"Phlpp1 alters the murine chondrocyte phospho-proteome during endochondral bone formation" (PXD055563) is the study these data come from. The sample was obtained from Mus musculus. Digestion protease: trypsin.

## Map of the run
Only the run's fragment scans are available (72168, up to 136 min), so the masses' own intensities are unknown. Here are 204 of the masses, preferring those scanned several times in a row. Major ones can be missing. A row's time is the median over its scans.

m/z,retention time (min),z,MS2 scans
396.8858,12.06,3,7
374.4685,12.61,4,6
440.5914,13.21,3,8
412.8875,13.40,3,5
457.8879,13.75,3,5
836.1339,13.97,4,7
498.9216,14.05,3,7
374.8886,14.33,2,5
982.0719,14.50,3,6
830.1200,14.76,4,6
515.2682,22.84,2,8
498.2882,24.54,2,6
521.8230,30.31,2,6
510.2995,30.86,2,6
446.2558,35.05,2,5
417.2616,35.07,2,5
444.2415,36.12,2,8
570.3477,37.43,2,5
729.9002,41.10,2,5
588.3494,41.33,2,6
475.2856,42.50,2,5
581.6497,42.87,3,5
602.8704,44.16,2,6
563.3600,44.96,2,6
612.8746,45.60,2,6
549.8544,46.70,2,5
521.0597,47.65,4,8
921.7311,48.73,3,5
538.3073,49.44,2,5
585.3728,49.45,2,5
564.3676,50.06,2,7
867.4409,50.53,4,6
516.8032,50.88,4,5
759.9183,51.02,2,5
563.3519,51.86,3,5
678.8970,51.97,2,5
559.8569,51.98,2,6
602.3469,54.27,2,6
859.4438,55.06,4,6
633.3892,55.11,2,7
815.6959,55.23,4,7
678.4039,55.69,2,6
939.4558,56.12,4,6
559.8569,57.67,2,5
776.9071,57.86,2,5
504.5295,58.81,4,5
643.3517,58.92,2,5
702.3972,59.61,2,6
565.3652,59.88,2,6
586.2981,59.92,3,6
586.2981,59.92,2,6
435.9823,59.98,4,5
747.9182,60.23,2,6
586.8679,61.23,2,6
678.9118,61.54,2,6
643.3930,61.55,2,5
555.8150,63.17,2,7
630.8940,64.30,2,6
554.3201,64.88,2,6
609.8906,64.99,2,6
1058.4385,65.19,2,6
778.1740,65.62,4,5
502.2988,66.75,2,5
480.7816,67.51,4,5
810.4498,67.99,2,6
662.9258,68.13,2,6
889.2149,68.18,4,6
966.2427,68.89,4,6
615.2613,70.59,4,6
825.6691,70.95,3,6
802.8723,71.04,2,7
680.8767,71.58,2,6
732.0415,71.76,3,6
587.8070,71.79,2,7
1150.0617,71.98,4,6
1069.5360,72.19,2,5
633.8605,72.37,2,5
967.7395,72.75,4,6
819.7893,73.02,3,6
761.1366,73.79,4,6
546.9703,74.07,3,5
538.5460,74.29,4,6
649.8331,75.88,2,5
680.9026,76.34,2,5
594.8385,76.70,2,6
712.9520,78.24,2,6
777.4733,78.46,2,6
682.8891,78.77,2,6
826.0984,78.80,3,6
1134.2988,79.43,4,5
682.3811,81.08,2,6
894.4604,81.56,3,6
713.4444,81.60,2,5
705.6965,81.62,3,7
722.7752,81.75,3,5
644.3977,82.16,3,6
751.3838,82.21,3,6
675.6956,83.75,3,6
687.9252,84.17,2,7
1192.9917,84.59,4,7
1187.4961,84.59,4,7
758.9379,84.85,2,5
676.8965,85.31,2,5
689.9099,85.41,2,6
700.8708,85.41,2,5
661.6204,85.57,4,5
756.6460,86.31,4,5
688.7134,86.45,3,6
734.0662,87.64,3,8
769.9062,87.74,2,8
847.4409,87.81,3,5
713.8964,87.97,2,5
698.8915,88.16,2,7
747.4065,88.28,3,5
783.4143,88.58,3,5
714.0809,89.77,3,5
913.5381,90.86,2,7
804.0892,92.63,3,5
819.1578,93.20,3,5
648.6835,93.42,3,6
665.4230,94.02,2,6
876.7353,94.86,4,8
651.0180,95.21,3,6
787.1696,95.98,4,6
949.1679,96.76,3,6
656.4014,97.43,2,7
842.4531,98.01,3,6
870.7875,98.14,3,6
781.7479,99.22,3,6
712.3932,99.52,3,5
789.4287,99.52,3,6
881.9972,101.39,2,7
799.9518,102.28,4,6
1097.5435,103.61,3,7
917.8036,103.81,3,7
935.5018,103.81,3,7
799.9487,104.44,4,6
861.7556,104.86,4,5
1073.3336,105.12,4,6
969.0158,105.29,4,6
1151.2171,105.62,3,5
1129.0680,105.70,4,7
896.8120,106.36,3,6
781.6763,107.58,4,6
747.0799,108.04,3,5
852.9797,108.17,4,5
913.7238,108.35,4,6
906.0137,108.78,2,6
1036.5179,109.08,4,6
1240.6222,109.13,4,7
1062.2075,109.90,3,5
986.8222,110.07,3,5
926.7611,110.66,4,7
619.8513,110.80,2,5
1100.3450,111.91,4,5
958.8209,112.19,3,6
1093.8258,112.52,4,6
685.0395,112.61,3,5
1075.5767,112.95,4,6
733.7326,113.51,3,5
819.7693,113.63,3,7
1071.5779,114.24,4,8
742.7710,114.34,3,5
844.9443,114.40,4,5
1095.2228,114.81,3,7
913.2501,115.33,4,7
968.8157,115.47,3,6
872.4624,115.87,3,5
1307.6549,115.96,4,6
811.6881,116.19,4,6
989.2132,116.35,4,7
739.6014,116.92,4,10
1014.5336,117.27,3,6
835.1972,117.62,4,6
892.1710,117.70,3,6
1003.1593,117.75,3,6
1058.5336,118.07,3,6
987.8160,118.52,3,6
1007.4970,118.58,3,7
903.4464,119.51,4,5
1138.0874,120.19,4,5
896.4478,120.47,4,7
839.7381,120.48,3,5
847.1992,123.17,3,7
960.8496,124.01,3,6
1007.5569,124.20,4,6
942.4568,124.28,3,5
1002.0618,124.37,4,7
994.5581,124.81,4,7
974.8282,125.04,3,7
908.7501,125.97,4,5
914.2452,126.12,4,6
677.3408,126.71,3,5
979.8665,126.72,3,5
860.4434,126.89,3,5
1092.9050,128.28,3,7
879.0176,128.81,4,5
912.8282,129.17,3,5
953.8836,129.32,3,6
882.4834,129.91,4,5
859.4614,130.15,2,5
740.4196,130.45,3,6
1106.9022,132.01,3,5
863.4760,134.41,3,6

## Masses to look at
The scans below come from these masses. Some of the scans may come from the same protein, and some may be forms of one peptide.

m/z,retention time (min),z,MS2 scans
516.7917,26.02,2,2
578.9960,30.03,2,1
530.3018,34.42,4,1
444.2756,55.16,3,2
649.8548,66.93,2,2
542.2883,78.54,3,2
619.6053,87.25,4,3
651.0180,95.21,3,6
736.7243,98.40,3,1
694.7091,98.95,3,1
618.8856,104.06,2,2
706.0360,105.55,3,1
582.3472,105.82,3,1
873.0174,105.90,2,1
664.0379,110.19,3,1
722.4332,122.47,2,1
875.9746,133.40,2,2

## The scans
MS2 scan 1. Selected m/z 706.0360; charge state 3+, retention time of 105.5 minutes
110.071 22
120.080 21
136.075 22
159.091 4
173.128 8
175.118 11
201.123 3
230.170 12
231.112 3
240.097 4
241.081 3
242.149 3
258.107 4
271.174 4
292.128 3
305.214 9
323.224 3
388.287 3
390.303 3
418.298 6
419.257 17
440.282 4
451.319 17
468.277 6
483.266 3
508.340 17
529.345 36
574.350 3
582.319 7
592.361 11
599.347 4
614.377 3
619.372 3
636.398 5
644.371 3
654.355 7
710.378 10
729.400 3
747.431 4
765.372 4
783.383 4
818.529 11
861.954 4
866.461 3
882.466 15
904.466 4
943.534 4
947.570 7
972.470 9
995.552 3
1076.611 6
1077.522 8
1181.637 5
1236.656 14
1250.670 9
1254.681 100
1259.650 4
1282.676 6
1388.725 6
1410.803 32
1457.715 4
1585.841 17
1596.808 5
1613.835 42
Candidate sequences:
#1 [+304.2071]-NYQFDFLRPQHSLF (high, 99%)
Peak labels: 1259.650 -> y10+, 419.257 -> b1+, 582.319 -> b2+, 710.378 -> b3+, 972.470 -> b5+, 1388.725 -> b8+, 1613.835 -> b10+, 866.461 -> y7-H2O+, 1596.808 -> b10-NH3+, 1585.841 -> a10+, 110.071 -> imm(H), 120.080 -> imm(F), 136.075 -> imm(Y), 305.214 -> whole tag

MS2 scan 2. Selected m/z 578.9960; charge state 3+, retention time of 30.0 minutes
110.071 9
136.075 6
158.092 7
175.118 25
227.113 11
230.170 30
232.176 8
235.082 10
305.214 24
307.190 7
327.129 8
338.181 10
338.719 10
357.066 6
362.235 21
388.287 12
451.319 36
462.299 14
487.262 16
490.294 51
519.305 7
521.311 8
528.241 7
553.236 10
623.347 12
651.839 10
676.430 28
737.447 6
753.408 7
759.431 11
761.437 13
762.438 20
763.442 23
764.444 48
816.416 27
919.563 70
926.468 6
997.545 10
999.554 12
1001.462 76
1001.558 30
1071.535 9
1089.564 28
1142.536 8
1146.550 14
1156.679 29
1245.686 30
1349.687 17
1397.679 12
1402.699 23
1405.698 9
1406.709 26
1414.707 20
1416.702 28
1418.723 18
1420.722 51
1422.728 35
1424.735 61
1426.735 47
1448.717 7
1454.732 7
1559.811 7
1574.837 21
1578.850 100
Candidate sequences:
#1 [+304.2071]-GQPGGDSRPQK[+304.2071] (high, 99%)
Peak labels: 451.319 -> y1+, 676.430 -> y3+, 338.719 -> y3++, 919.563 -> y5+, 1245.686 -> y9+, 623.347 -> y9++, 362.235 -> b1+, 490.294 -> b2+, 816.416 -> b6+, 462.299 -> a2+, 327.129 -> int(PGGD), 305.214 -> whole tag

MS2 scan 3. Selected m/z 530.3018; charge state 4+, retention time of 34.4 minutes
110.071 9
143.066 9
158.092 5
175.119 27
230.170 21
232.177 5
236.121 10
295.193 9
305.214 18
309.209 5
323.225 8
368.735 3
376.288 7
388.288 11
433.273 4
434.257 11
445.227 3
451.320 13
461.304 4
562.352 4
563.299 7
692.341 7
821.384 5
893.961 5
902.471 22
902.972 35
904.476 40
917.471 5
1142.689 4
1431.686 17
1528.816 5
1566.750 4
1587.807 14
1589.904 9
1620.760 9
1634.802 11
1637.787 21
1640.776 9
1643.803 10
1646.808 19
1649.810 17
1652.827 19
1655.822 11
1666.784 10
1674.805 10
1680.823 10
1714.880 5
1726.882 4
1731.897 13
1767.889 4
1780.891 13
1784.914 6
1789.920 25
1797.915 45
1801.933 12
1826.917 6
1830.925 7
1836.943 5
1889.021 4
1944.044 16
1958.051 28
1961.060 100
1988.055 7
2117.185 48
Candidate sequences:
#1 [+304.2071]-EEEEK[+304.2071]EK[+304.2071]ER (fairly high, 90%)
Peak labels: 175.119 -> y1+, 368.735 -> y3++, 433.273 -> y5+++, 434.257 -> b1+, 563.299 -> b2+, 692.341 -> b3+, 821.384 -> b4+, 158.092 -> y1-NH3+, 305.214 -> whole tag

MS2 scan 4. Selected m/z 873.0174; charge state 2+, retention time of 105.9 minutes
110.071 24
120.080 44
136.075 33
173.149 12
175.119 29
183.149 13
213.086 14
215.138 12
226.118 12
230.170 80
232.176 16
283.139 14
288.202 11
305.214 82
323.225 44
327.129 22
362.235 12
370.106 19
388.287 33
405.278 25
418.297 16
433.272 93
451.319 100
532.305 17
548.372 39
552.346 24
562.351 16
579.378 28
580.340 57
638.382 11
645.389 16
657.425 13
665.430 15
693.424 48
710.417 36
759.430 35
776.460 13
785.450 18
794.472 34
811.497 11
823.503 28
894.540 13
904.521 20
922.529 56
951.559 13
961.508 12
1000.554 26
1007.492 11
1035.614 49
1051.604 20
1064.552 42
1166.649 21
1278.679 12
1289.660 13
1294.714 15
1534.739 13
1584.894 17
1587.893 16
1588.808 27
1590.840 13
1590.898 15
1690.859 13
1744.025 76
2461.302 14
Candidate sequences:
#1 [+304.2071]-QFLTQLMQK[+304.2071] (high, 99%)
Peak labels: 451.319 -> y1+, 579.378 -> y2+, 710.417 -> y3+, 823.503 -> y4+, 951.559 -> y5+, 433.272 -> b1+, 580.340 -> b2+, 693.424 -> b3+, 794.472 -> b4+, 922.529 -> b5+, 1035.614 -> b6+, 1166.649 -> b7+, 1294.714 -> b8+, 562.351 -> y2-NH3+, 776.460 -> b4-H2O+, 904.521 -> b5-H2O+, 405.278 -> a1+, 552.346 -> a2+, 665.430 -> a3+, 894.540 -> a5+, 215.138 -> int(LT), 120.080 -> imm(F), 305.214 -> whole tag
Likely co-fragmented peptide: [+304.2071]-YGLFPANYVELR [z=2] - 175.119 -> y1+, 288.202 -> y2+, 638.382 -> b3+, 785.450 -> b4+, 961.508 -> y8+, 1278.679 -> y11+

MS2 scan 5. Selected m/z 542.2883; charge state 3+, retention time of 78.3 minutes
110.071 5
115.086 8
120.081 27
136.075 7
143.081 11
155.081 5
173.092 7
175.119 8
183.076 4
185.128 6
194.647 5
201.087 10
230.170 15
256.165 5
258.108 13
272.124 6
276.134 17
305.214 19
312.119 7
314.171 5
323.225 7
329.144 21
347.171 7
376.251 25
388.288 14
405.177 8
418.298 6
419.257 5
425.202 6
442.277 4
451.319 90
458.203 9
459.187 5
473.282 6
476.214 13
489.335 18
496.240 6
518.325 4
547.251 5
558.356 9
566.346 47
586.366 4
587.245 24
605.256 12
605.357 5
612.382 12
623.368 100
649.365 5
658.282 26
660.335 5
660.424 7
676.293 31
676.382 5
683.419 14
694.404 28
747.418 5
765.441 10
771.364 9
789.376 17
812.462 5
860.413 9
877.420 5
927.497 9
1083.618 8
Candidate sequences:
#1 EAFQEALAAAGDK[+304.2071] (high, 98%)
Peak labels: 451.319 -> y1+, 566.346 -> y2+, 623.368 -> y3+, 694.404 -> y4+, 765.441 -> y5+, 201.087 -> b2+, 476.214 -> b4+, 605.256 -> b5+, 676.293 -> b6+, 789.376 -> b7+, 860.413 -> b8+, 605.357 -> y3-H2O+, 183.076 -> b2-H2O+, 458.203 -> b4-H2O+, 459.187 -> b4-NH3+, 587.245 -> b5-H2O+, 658.282 -> b6-H2O+, 771.364 -> b7-H2O+, 173.092 -> a2+, 115.086 -> int(AA-CO), 143.081 -> int(AA), 185.128 -> int(AL), 256.165 -> int(ALA), 258.108 -> int(QE), 276.134 -> int(FQ), 314.171 -> int(EAL), 329.144 -> int(QEA), 347.171 -> int(AFQ), 405.177 -> int(FQE), 120.081 -> imm(F), 305.214 -> whole tag

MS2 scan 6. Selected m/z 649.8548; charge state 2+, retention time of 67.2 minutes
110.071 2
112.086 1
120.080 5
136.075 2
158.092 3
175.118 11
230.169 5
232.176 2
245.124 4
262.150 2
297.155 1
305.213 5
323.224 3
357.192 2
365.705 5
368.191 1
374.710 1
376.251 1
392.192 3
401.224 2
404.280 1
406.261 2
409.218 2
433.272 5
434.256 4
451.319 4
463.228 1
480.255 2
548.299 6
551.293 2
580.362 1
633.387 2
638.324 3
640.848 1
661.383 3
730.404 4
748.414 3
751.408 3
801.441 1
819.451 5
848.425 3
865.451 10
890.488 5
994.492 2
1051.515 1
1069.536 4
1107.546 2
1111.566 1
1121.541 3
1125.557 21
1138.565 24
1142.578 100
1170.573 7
Candidate sequences:
#1 [+304.2071]-ENLSAAFSR (high, 99%)
Peak labels: 175.118 -> y1+, 262.150 -> y2+, 409.218 -> y3+, 480.255 -> y4+, 551.293 -> y5+, 638.324 -> y6+, 751.408 -> y7+, 865.451 -> y8+, 434.256 -> b1+, 548.299 -> b2+, 661.383 -> b3+, 748.414 -> b4+, 819.451 -> b5+, 890.488 -> b6+, 158.092 -> y1-NH3+, 245.124 -> y2-NH3+, 392.192 -> y3-NH3+, 463.228 -> y4-NH3+, 848.425 -> y8-NH3+, 730.404 -> b4-H2O+, 801.441 -> b5-H2O+, 406.261 -> a1+, 633.387 -> a3+, 640.848 -> prec-H2O++, 112.086 -> imm(R-NH3), 120.080 -> imm(F), 305.213 -> whole tag

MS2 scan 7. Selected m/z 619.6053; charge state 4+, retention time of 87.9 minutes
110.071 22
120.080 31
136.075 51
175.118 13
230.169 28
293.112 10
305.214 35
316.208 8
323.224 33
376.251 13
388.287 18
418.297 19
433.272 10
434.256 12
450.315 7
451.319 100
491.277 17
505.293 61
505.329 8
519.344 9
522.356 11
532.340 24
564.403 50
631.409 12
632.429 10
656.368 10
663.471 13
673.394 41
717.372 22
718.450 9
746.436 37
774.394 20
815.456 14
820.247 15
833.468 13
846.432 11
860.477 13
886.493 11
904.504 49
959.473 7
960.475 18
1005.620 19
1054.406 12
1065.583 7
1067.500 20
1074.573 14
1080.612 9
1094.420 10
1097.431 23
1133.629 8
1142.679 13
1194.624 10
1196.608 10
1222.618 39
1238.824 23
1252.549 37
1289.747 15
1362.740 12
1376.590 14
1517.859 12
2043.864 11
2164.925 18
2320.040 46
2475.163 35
Candidate sequences: unassigned
Some peaks fit a peptide that may have been co-isolated: [+304.2071]-QVVDSAYEVIK[+304.2071] [z=3] - 451.319 -> y1+, 532.340 -> b2+, 564.403 -> y2+, 631.409 -> b3+, 663.471 -> y3+, 746.436 -> b4+, 833.468 -> b5+, 904.504 -> b6+, 1196.608 -> b8+

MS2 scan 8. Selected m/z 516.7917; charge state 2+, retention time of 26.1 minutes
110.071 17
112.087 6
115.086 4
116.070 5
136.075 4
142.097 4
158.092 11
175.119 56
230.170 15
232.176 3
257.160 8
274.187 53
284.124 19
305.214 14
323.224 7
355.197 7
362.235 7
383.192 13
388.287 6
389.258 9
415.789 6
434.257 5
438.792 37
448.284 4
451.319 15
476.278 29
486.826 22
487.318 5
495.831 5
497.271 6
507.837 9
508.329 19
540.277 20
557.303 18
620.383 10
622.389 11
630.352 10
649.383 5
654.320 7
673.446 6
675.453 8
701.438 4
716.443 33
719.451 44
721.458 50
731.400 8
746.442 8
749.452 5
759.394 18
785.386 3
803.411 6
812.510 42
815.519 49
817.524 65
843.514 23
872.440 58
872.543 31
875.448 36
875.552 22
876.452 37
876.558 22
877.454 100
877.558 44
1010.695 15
Candidate sequences:
#1 [+304.2071]-GNPGEVR (fairly high, 95%)
Peak labels: 175.119 -> y1+, 274.187 -> y2+, 557.303 -> y5+, 362.235 -> b1+, 476.278 -> b2+, 630.352 -> b4+, 759.394 -> b5+, 158.092 -> y1-NH3+, 257.160 -> y2-NH3+, 540.277 -> y5-NH3+, 654.320 -> y6-NH3+, 448.284 -> a2+, 731.400 -> a5+, 112.087 -> imm(R-NH3), 305.214 -> whole tag

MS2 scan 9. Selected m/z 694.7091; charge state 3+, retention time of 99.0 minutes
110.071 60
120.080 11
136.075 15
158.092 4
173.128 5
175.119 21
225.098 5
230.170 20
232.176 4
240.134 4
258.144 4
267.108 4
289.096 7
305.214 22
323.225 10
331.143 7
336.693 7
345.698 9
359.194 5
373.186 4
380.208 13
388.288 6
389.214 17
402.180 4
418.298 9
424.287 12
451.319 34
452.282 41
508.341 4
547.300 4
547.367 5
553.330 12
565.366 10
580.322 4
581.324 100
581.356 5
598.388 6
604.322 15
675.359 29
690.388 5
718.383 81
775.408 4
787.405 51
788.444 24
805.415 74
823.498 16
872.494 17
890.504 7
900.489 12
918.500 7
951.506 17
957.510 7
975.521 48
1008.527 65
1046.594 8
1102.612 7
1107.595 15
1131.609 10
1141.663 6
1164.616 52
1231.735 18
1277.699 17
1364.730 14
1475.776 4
Candidate sequences:
#1 [+304.2071]-FEHSLGVGYLAGC[+57.0215]LVR (high, 99%)
Peak labels: 175.119 -> y1+, 547.300 -> y4+, 604.322 -> y5+, 675.359 -> y6+, 788.444 -> y7+, 951.506 -> y8+, 1008.527 -> y9+, 1107.595 -> y10+, 1164.616 -> y11+, 1277.699 -> y12+, 1364.730 -> y13+, 452.282 -> b1+, 581.324 -> b2+, 718.383 -> b3+, 805.415 -> b4+, 918.500 -> b5+, 975.521 -> b6+, 1131.609 -> b8+, 158.092 -> y1-NH3+, 787.405 -> b4-H2O+, 900.489 -> b5-H2O+, 957.510 -> b6-H2O+, 424.287 -> a1+, 553.330 -> a2+, 690.388 -> a3+, 890.504 -> a5+, 225.098 -> int(HS), 240.134 -> int(SLG-H2O), 258.144 -> int(SLG), 267.108 -> int(EH), 289.096 -> int(AGC[+57.0215]), 331.143 -> int(GC[+57.0215]L), 402.180 -> int(LAGC[+57.0215]), 110.071 -> imm(H), 120.080 -> imm(F), 136.075 -> imm(Y), 305.214 -> whole tag

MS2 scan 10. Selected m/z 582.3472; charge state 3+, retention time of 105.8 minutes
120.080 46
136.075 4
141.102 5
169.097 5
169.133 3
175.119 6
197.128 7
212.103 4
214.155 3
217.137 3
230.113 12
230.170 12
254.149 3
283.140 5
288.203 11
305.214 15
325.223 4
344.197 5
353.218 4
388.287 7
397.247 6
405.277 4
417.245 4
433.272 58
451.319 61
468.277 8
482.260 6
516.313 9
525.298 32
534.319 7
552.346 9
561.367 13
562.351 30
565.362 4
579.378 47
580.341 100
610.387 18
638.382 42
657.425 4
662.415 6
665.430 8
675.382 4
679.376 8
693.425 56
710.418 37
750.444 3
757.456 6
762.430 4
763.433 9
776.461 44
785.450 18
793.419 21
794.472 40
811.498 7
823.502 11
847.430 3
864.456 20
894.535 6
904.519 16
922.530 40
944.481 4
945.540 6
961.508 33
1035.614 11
The same neutral mass as scan 4, at another charge and at about the same time. The peaks in common include that scan's b3+, b4+, b5+, b6+, y1+, y2+, y3+ and y4+.
Candidate sequences:
#1 [+304.2071]-QFLTQLMQK[+304.2071] (high, 99%)
Peak labels: 451.319 -> y1+, 579.378 -> y2+, 710.418 -> y3+, 823.502 -> y4+, 433.272 -> b1+, 580.341 -> b2+, 693.425 -> b3+, 794.472 -> b4+, 922.530 -> b5+, 1035.614 -> b6+, 561.367 -> y2-H2O+, 562.351 -> y2-NH3+, 776.461 -> b4-H2O+, 904.519 -> b5-H2O+, 405.277 -> a1+, 552.346 -> a2+, 665.430 -> a3+, 894.535 -> a5+, 212.103 -> int(TQ-H2O), 230.113 -> int(TQ), 120.080 -> imm(F), 305.214 -> whole tag

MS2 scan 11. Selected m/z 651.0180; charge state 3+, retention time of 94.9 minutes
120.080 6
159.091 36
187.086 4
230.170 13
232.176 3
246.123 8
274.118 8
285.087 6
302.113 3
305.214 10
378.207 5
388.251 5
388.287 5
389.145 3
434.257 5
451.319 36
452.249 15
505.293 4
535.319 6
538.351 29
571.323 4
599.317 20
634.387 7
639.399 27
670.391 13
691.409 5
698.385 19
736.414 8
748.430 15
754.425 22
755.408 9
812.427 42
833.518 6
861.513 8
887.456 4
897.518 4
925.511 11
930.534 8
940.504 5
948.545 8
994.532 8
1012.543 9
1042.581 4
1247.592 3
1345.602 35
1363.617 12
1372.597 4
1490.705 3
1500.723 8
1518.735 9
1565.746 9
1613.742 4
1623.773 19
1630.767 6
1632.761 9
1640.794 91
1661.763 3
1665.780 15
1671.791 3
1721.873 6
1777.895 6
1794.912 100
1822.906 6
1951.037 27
Candidate sequences: no confident match

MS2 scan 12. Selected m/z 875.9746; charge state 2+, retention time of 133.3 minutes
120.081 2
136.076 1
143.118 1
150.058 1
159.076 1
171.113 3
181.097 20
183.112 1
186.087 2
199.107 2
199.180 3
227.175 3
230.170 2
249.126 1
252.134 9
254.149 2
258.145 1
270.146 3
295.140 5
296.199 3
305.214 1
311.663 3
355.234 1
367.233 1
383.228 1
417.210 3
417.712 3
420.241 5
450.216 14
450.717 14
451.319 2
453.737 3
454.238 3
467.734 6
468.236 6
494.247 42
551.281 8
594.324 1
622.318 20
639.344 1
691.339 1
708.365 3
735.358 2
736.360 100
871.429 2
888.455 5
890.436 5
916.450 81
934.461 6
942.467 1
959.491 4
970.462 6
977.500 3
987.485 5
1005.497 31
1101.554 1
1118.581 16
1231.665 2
Candidate sequences:
#1 [+304.2071]-DMANPTALLLSAVM (high, 99%)
Peak labels: 150.058 -> y1+, 249.126 -> y2+, 420.241 -> b1+, 551.281 -> b2+, 622.318 -> b3+, 736.360 -> b4+, 934.461 -> b6+, 1005.497 -> b7+, 1118.581 -> b8+, 1231.665 -> b9+, 916.450 -> b6-H2O+, 987.485 -> b7-H2O+, 1101.554 -> b8-NH3+, 594.324 -> a3+, 708.365 -> a4+, 977.500 -> a7+, 143.118 -> int(AV-CO), 159.076 -> int(SA), 171.113 -> int(AV), 181.097 -> int(PT-H2O), 186.087 -> int(AN), 199.107 -> int(PT), 199.180 -> int(LL-CO), 227.175 -> int(LL), 252.134 -> int(PTA-H2O), 258.145 -> int(SAV), 270.146 -> int(PTA), 383.228 -> int(PTAL), 305.214 -> whole tag

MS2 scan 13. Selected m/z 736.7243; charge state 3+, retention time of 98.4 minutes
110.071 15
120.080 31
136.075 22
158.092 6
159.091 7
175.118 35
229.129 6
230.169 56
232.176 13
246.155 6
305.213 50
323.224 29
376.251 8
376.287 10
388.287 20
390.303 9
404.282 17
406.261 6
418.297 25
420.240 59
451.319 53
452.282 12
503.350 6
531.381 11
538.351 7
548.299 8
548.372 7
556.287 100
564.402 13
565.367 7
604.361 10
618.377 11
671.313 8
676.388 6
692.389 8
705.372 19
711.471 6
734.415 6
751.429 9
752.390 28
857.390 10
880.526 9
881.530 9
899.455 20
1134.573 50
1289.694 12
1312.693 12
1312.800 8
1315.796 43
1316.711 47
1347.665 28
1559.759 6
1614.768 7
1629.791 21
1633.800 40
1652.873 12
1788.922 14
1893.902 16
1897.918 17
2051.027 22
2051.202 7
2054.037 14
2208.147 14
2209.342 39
Candidate sequences:
#1 [+304.2071]-N[+0.9840]GIDVDK[+304.2071]WDYFAR (high, 99%)
Peak labels: 175.118 -> y1+, 246.155 -> y2+, 556.287 -> y4+, 671.313 -> y5+, 857.390 -> y6+, 1289.694 -> y7+, 752.390 -> y9++, 1788.922 -> y12+, 420.240 -> b1+, 705.372 -> b4+, 676.388 -> b7++, 1652.873 -> b9+, 158.092 -> y1-NH3+, 229.129 -> y2-NH3+, 2208.147 -> prec+, 734.415 -> int(DK[+304.2071]W), 120.080 -> imm(F), 136.075 -> imm(Y), 159.091 -> imm(W), 305.213 -> whole tag

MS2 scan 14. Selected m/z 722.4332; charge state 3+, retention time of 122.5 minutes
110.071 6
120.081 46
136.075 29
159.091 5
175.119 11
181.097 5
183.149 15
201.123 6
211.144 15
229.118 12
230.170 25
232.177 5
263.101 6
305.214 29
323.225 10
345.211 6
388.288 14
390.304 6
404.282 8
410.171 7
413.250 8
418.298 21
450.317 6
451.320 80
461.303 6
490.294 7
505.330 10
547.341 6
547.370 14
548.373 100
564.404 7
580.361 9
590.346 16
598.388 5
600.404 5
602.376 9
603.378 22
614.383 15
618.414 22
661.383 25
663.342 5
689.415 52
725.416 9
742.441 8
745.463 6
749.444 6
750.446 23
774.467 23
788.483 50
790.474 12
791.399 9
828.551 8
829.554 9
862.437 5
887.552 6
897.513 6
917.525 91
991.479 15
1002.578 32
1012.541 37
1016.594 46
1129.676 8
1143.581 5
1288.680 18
Candidate sequences:
#1 [+304.2071]-VGEVVEVIFVGANPK[+304.2071] (high, 99%)
Peak labels: 451.320 -> y1+, 548.373 -> y2+, 790.474 -> y5+, 404.282 -> b1+, 461.303 -> b2+, 590.346 -> b3+, 689.415 -> b4+, 788.483 -> b5+, 917.525 -> b6+, 1016.594 -> b7+, 1129.676 -> b8+, 201.123 -> int(EV-CO), 229.118 -> int(EV), 120.081 -> imm(F), 305.214 -> whole tag
Likely co-fragmented peptide: [+304.2071]-LENLIDVPLIQYK[+304.2071] [z=3] - 547.341 -> b2+, 614.383 -> y2+, 661.383 -> b3+, 742.441 -> y3+, 774.467 -> b4+, 887.552 -> b5+, 1002.578 -> b6+

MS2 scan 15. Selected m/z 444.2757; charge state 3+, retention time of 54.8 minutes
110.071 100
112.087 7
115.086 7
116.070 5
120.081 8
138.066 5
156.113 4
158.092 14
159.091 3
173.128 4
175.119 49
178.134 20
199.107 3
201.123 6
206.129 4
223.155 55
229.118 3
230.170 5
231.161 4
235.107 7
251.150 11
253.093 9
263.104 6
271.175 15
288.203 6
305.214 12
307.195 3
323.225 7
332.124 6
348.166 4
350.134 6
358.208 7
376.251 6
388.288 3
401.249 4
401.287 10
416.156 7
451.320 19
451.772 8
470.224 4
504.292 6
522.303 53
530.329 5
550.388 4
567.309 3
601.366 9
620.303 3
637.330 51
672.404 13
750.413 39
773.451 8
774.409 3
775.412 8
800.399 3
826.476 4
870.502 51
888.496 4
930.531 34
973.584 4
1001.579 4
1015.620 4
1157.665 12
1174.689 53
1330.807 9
Candidate sequences:
#1 [+304.2071]-RPTAAELLR (high, 99%)
Peak labels: 175.119 -> y1+, 288.203 -> y2+, 401.287 -> y3+, 530.329 -> y4+, 601.366 -> y5+, 672.404 -> y6+, 773.451 -> y7+, 870.502 -> y8+, 231.161 -> b1++, 401.249 -> b5++, 930.531 -> b6+, 158.092 -> y1-NH3+, 271.175 -> y2-NH3+, 1330.807 -> prec+, 470.224 -> int(PTAAE), 112.087 -> imm(R-NH3), 305.214 -> whole tag

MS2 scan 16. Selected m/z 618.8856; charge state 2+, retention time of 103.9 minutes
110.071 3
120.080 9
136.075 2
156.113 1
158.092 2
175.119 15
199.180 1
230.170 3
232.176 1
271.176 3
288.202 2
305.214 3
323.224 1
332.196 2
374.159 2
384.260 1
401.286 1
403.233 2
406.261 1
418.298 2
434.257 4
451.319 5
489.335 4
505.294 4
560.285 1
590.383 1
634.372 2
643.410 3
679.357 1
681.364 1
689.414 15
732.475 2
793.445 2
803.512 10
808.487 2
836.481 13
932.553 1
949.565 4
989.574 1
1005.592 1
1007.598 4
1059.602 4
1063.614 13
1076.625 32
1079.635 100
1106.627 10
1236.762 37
Candidate sequences:
#1 [+304.2071]-EALAFIIR (high, 99%)
Peak labels: 175.119 -> y1+, 288.202 -> y2+, 401.286 -> y3+, 732.475 -> y6+, 803.512 -> y7+, 434.257 -> b1+, 505.294 -> b2+, 689.414 -> b4+, 836.481 -> b5+, 949.565 -> b6+, 158.092 -> y1-NH3+, 271.176 -> y2-NH3+, 384.260 -> y3-NH3+, 406.261 -> a1+, 590.383 -> a3+, 808.487 -> a5+, 1236.762 -> prec+, 332.196 -> int(LAF), 403.233 -> int(ALAF), 120.080 -> imm(F), 305.214 -> whole tag

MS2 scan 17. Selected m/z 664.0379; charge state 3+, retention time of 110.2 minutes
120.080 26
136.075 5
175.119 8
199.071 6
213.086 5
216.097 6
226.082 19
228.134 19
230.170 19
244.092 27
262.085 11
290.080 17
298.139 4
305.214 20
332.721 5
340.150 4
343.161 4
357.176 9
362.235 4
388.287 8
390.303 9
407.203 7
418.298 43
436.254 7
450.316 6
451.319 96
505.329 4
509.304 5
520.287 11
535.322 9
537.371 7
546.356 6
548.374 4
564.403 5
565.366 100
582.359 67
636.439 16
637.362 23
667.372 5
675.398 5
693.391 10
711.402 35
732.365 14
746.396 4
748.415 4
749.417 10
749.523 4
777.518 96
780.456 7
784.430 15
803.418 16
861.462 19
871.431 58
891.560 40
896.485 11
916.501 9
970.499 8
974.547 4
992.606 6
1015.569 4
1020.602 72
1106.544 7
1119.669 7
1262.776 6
Candidate sequences:
#1 [+304.2071]-LFVINEVC[+57.0215]EMK[+304.2071] (high, 99%)
Peak labels: 451.319 -> y1+, 582.359 -> y2+, 711.402 -> y3+, 871.431 -> y4+, 970.499 -> y5+, 418.298 -> b1+, 565.366 -> b2+, 777.518 -> b4+, 891.560 -> b5+, 1020.602 -> b6+, 1119.669 -> b7+, 693.391 -> y3-H2O+, 390.303 -> a1+, 537.371 -> a2+, 636.439 -> a3+, 749.523 -> a4+, 992.606 -> a6+, 216.097 -> int(NE-CO), 226.082 -> int(NE-H2O), 228.134 -> int(IN), 244.092 -> int(NE), 262.085 -> int(C[+57.0215]E-CO), 290.080 -> int(C[+57.0215]E), 343.161 -> int(NEV), 357.176 -> int(INE), 120.080 -> imm(F), 305.214 -> whole tag

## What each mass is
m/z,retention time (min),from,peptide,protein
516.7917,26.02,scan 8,[+304.2071]-GNPGEVR,Ighmbp2
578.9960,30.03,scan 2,[+304.2071]-GQPGGDSRPQK[+304.2071],Ighmbp2
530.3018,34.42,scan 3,[+304.2071]-EEEEK[+304.2071]EK[+304.2071]ER,Sf3a1 (or a close relative)
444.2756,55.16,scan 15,[+304.2071]-RPTAAELLR,Oxsr1
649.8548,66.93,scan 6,[+304.2071]-ENLSAAFSR,Gspt1
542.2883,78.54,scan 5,EAFQEALAAAGDK[+304.2071],Txn
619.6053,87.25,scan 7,unknown,-
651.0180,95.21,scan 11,unknown,-
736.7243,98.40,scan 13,[+304.2071]-N[+0.9840]GIDVDK[+304.2071]WDYFAR,Samhd1
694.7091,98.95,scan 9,[+304.2071]-FEHSLGVGYLAGC[+57.0215]LVR,Samhd1
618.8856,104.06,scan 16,[+304.2071]-EALAFIIR,Pes1
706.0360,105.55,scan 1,[+304.2071]-NYQFDFLRPQHSLF,Sf3a1
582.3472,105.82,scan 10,[+304.2071]-QFLTQLMQK[+304.2071],Sf3a1
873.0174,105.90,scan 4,[+304.2071]-QFLTQLMQK[+304.2071],Sf3a1
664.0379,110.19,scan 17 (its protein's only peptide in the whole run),[+304.2071]-LFVINEVC[+57.0215]EMK[+304.2071],Brix1 (rests on one peptide)
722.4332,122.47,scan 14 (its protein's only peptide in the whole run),[+304.2071]-VGEVVEVIFVGANPK[+304.2071],Asah2 (rests on one peptide)
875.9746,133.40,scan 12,[+304.2071]-DMANPTALLLSAVM,Idh3a

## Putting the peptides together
- Scans 1, 3, 4 and 10: 3 peptides of Splicing factor 3A subunit 1 (Sf3a1, Q8K4Z5). These scans cover residues 180-188, 192-205 and 260-268 of its 791 residues. 1 of the peptides could also come from a close relative.
- Scans 2 and 8: 2 peptides of DNA-binding protein SMUBP-2 (Ighmbp2, P40694). These scans cover residues 509-515 and 848-858 of its 993 residues.
- Scans 9 and 13: 2 peptides of Deoxynucleoside triphosphate triphosphohydrolase SAMHD1 (Samhd1, Q60710). These scans cover residues 197-212 and 338-350 of its 658 residues.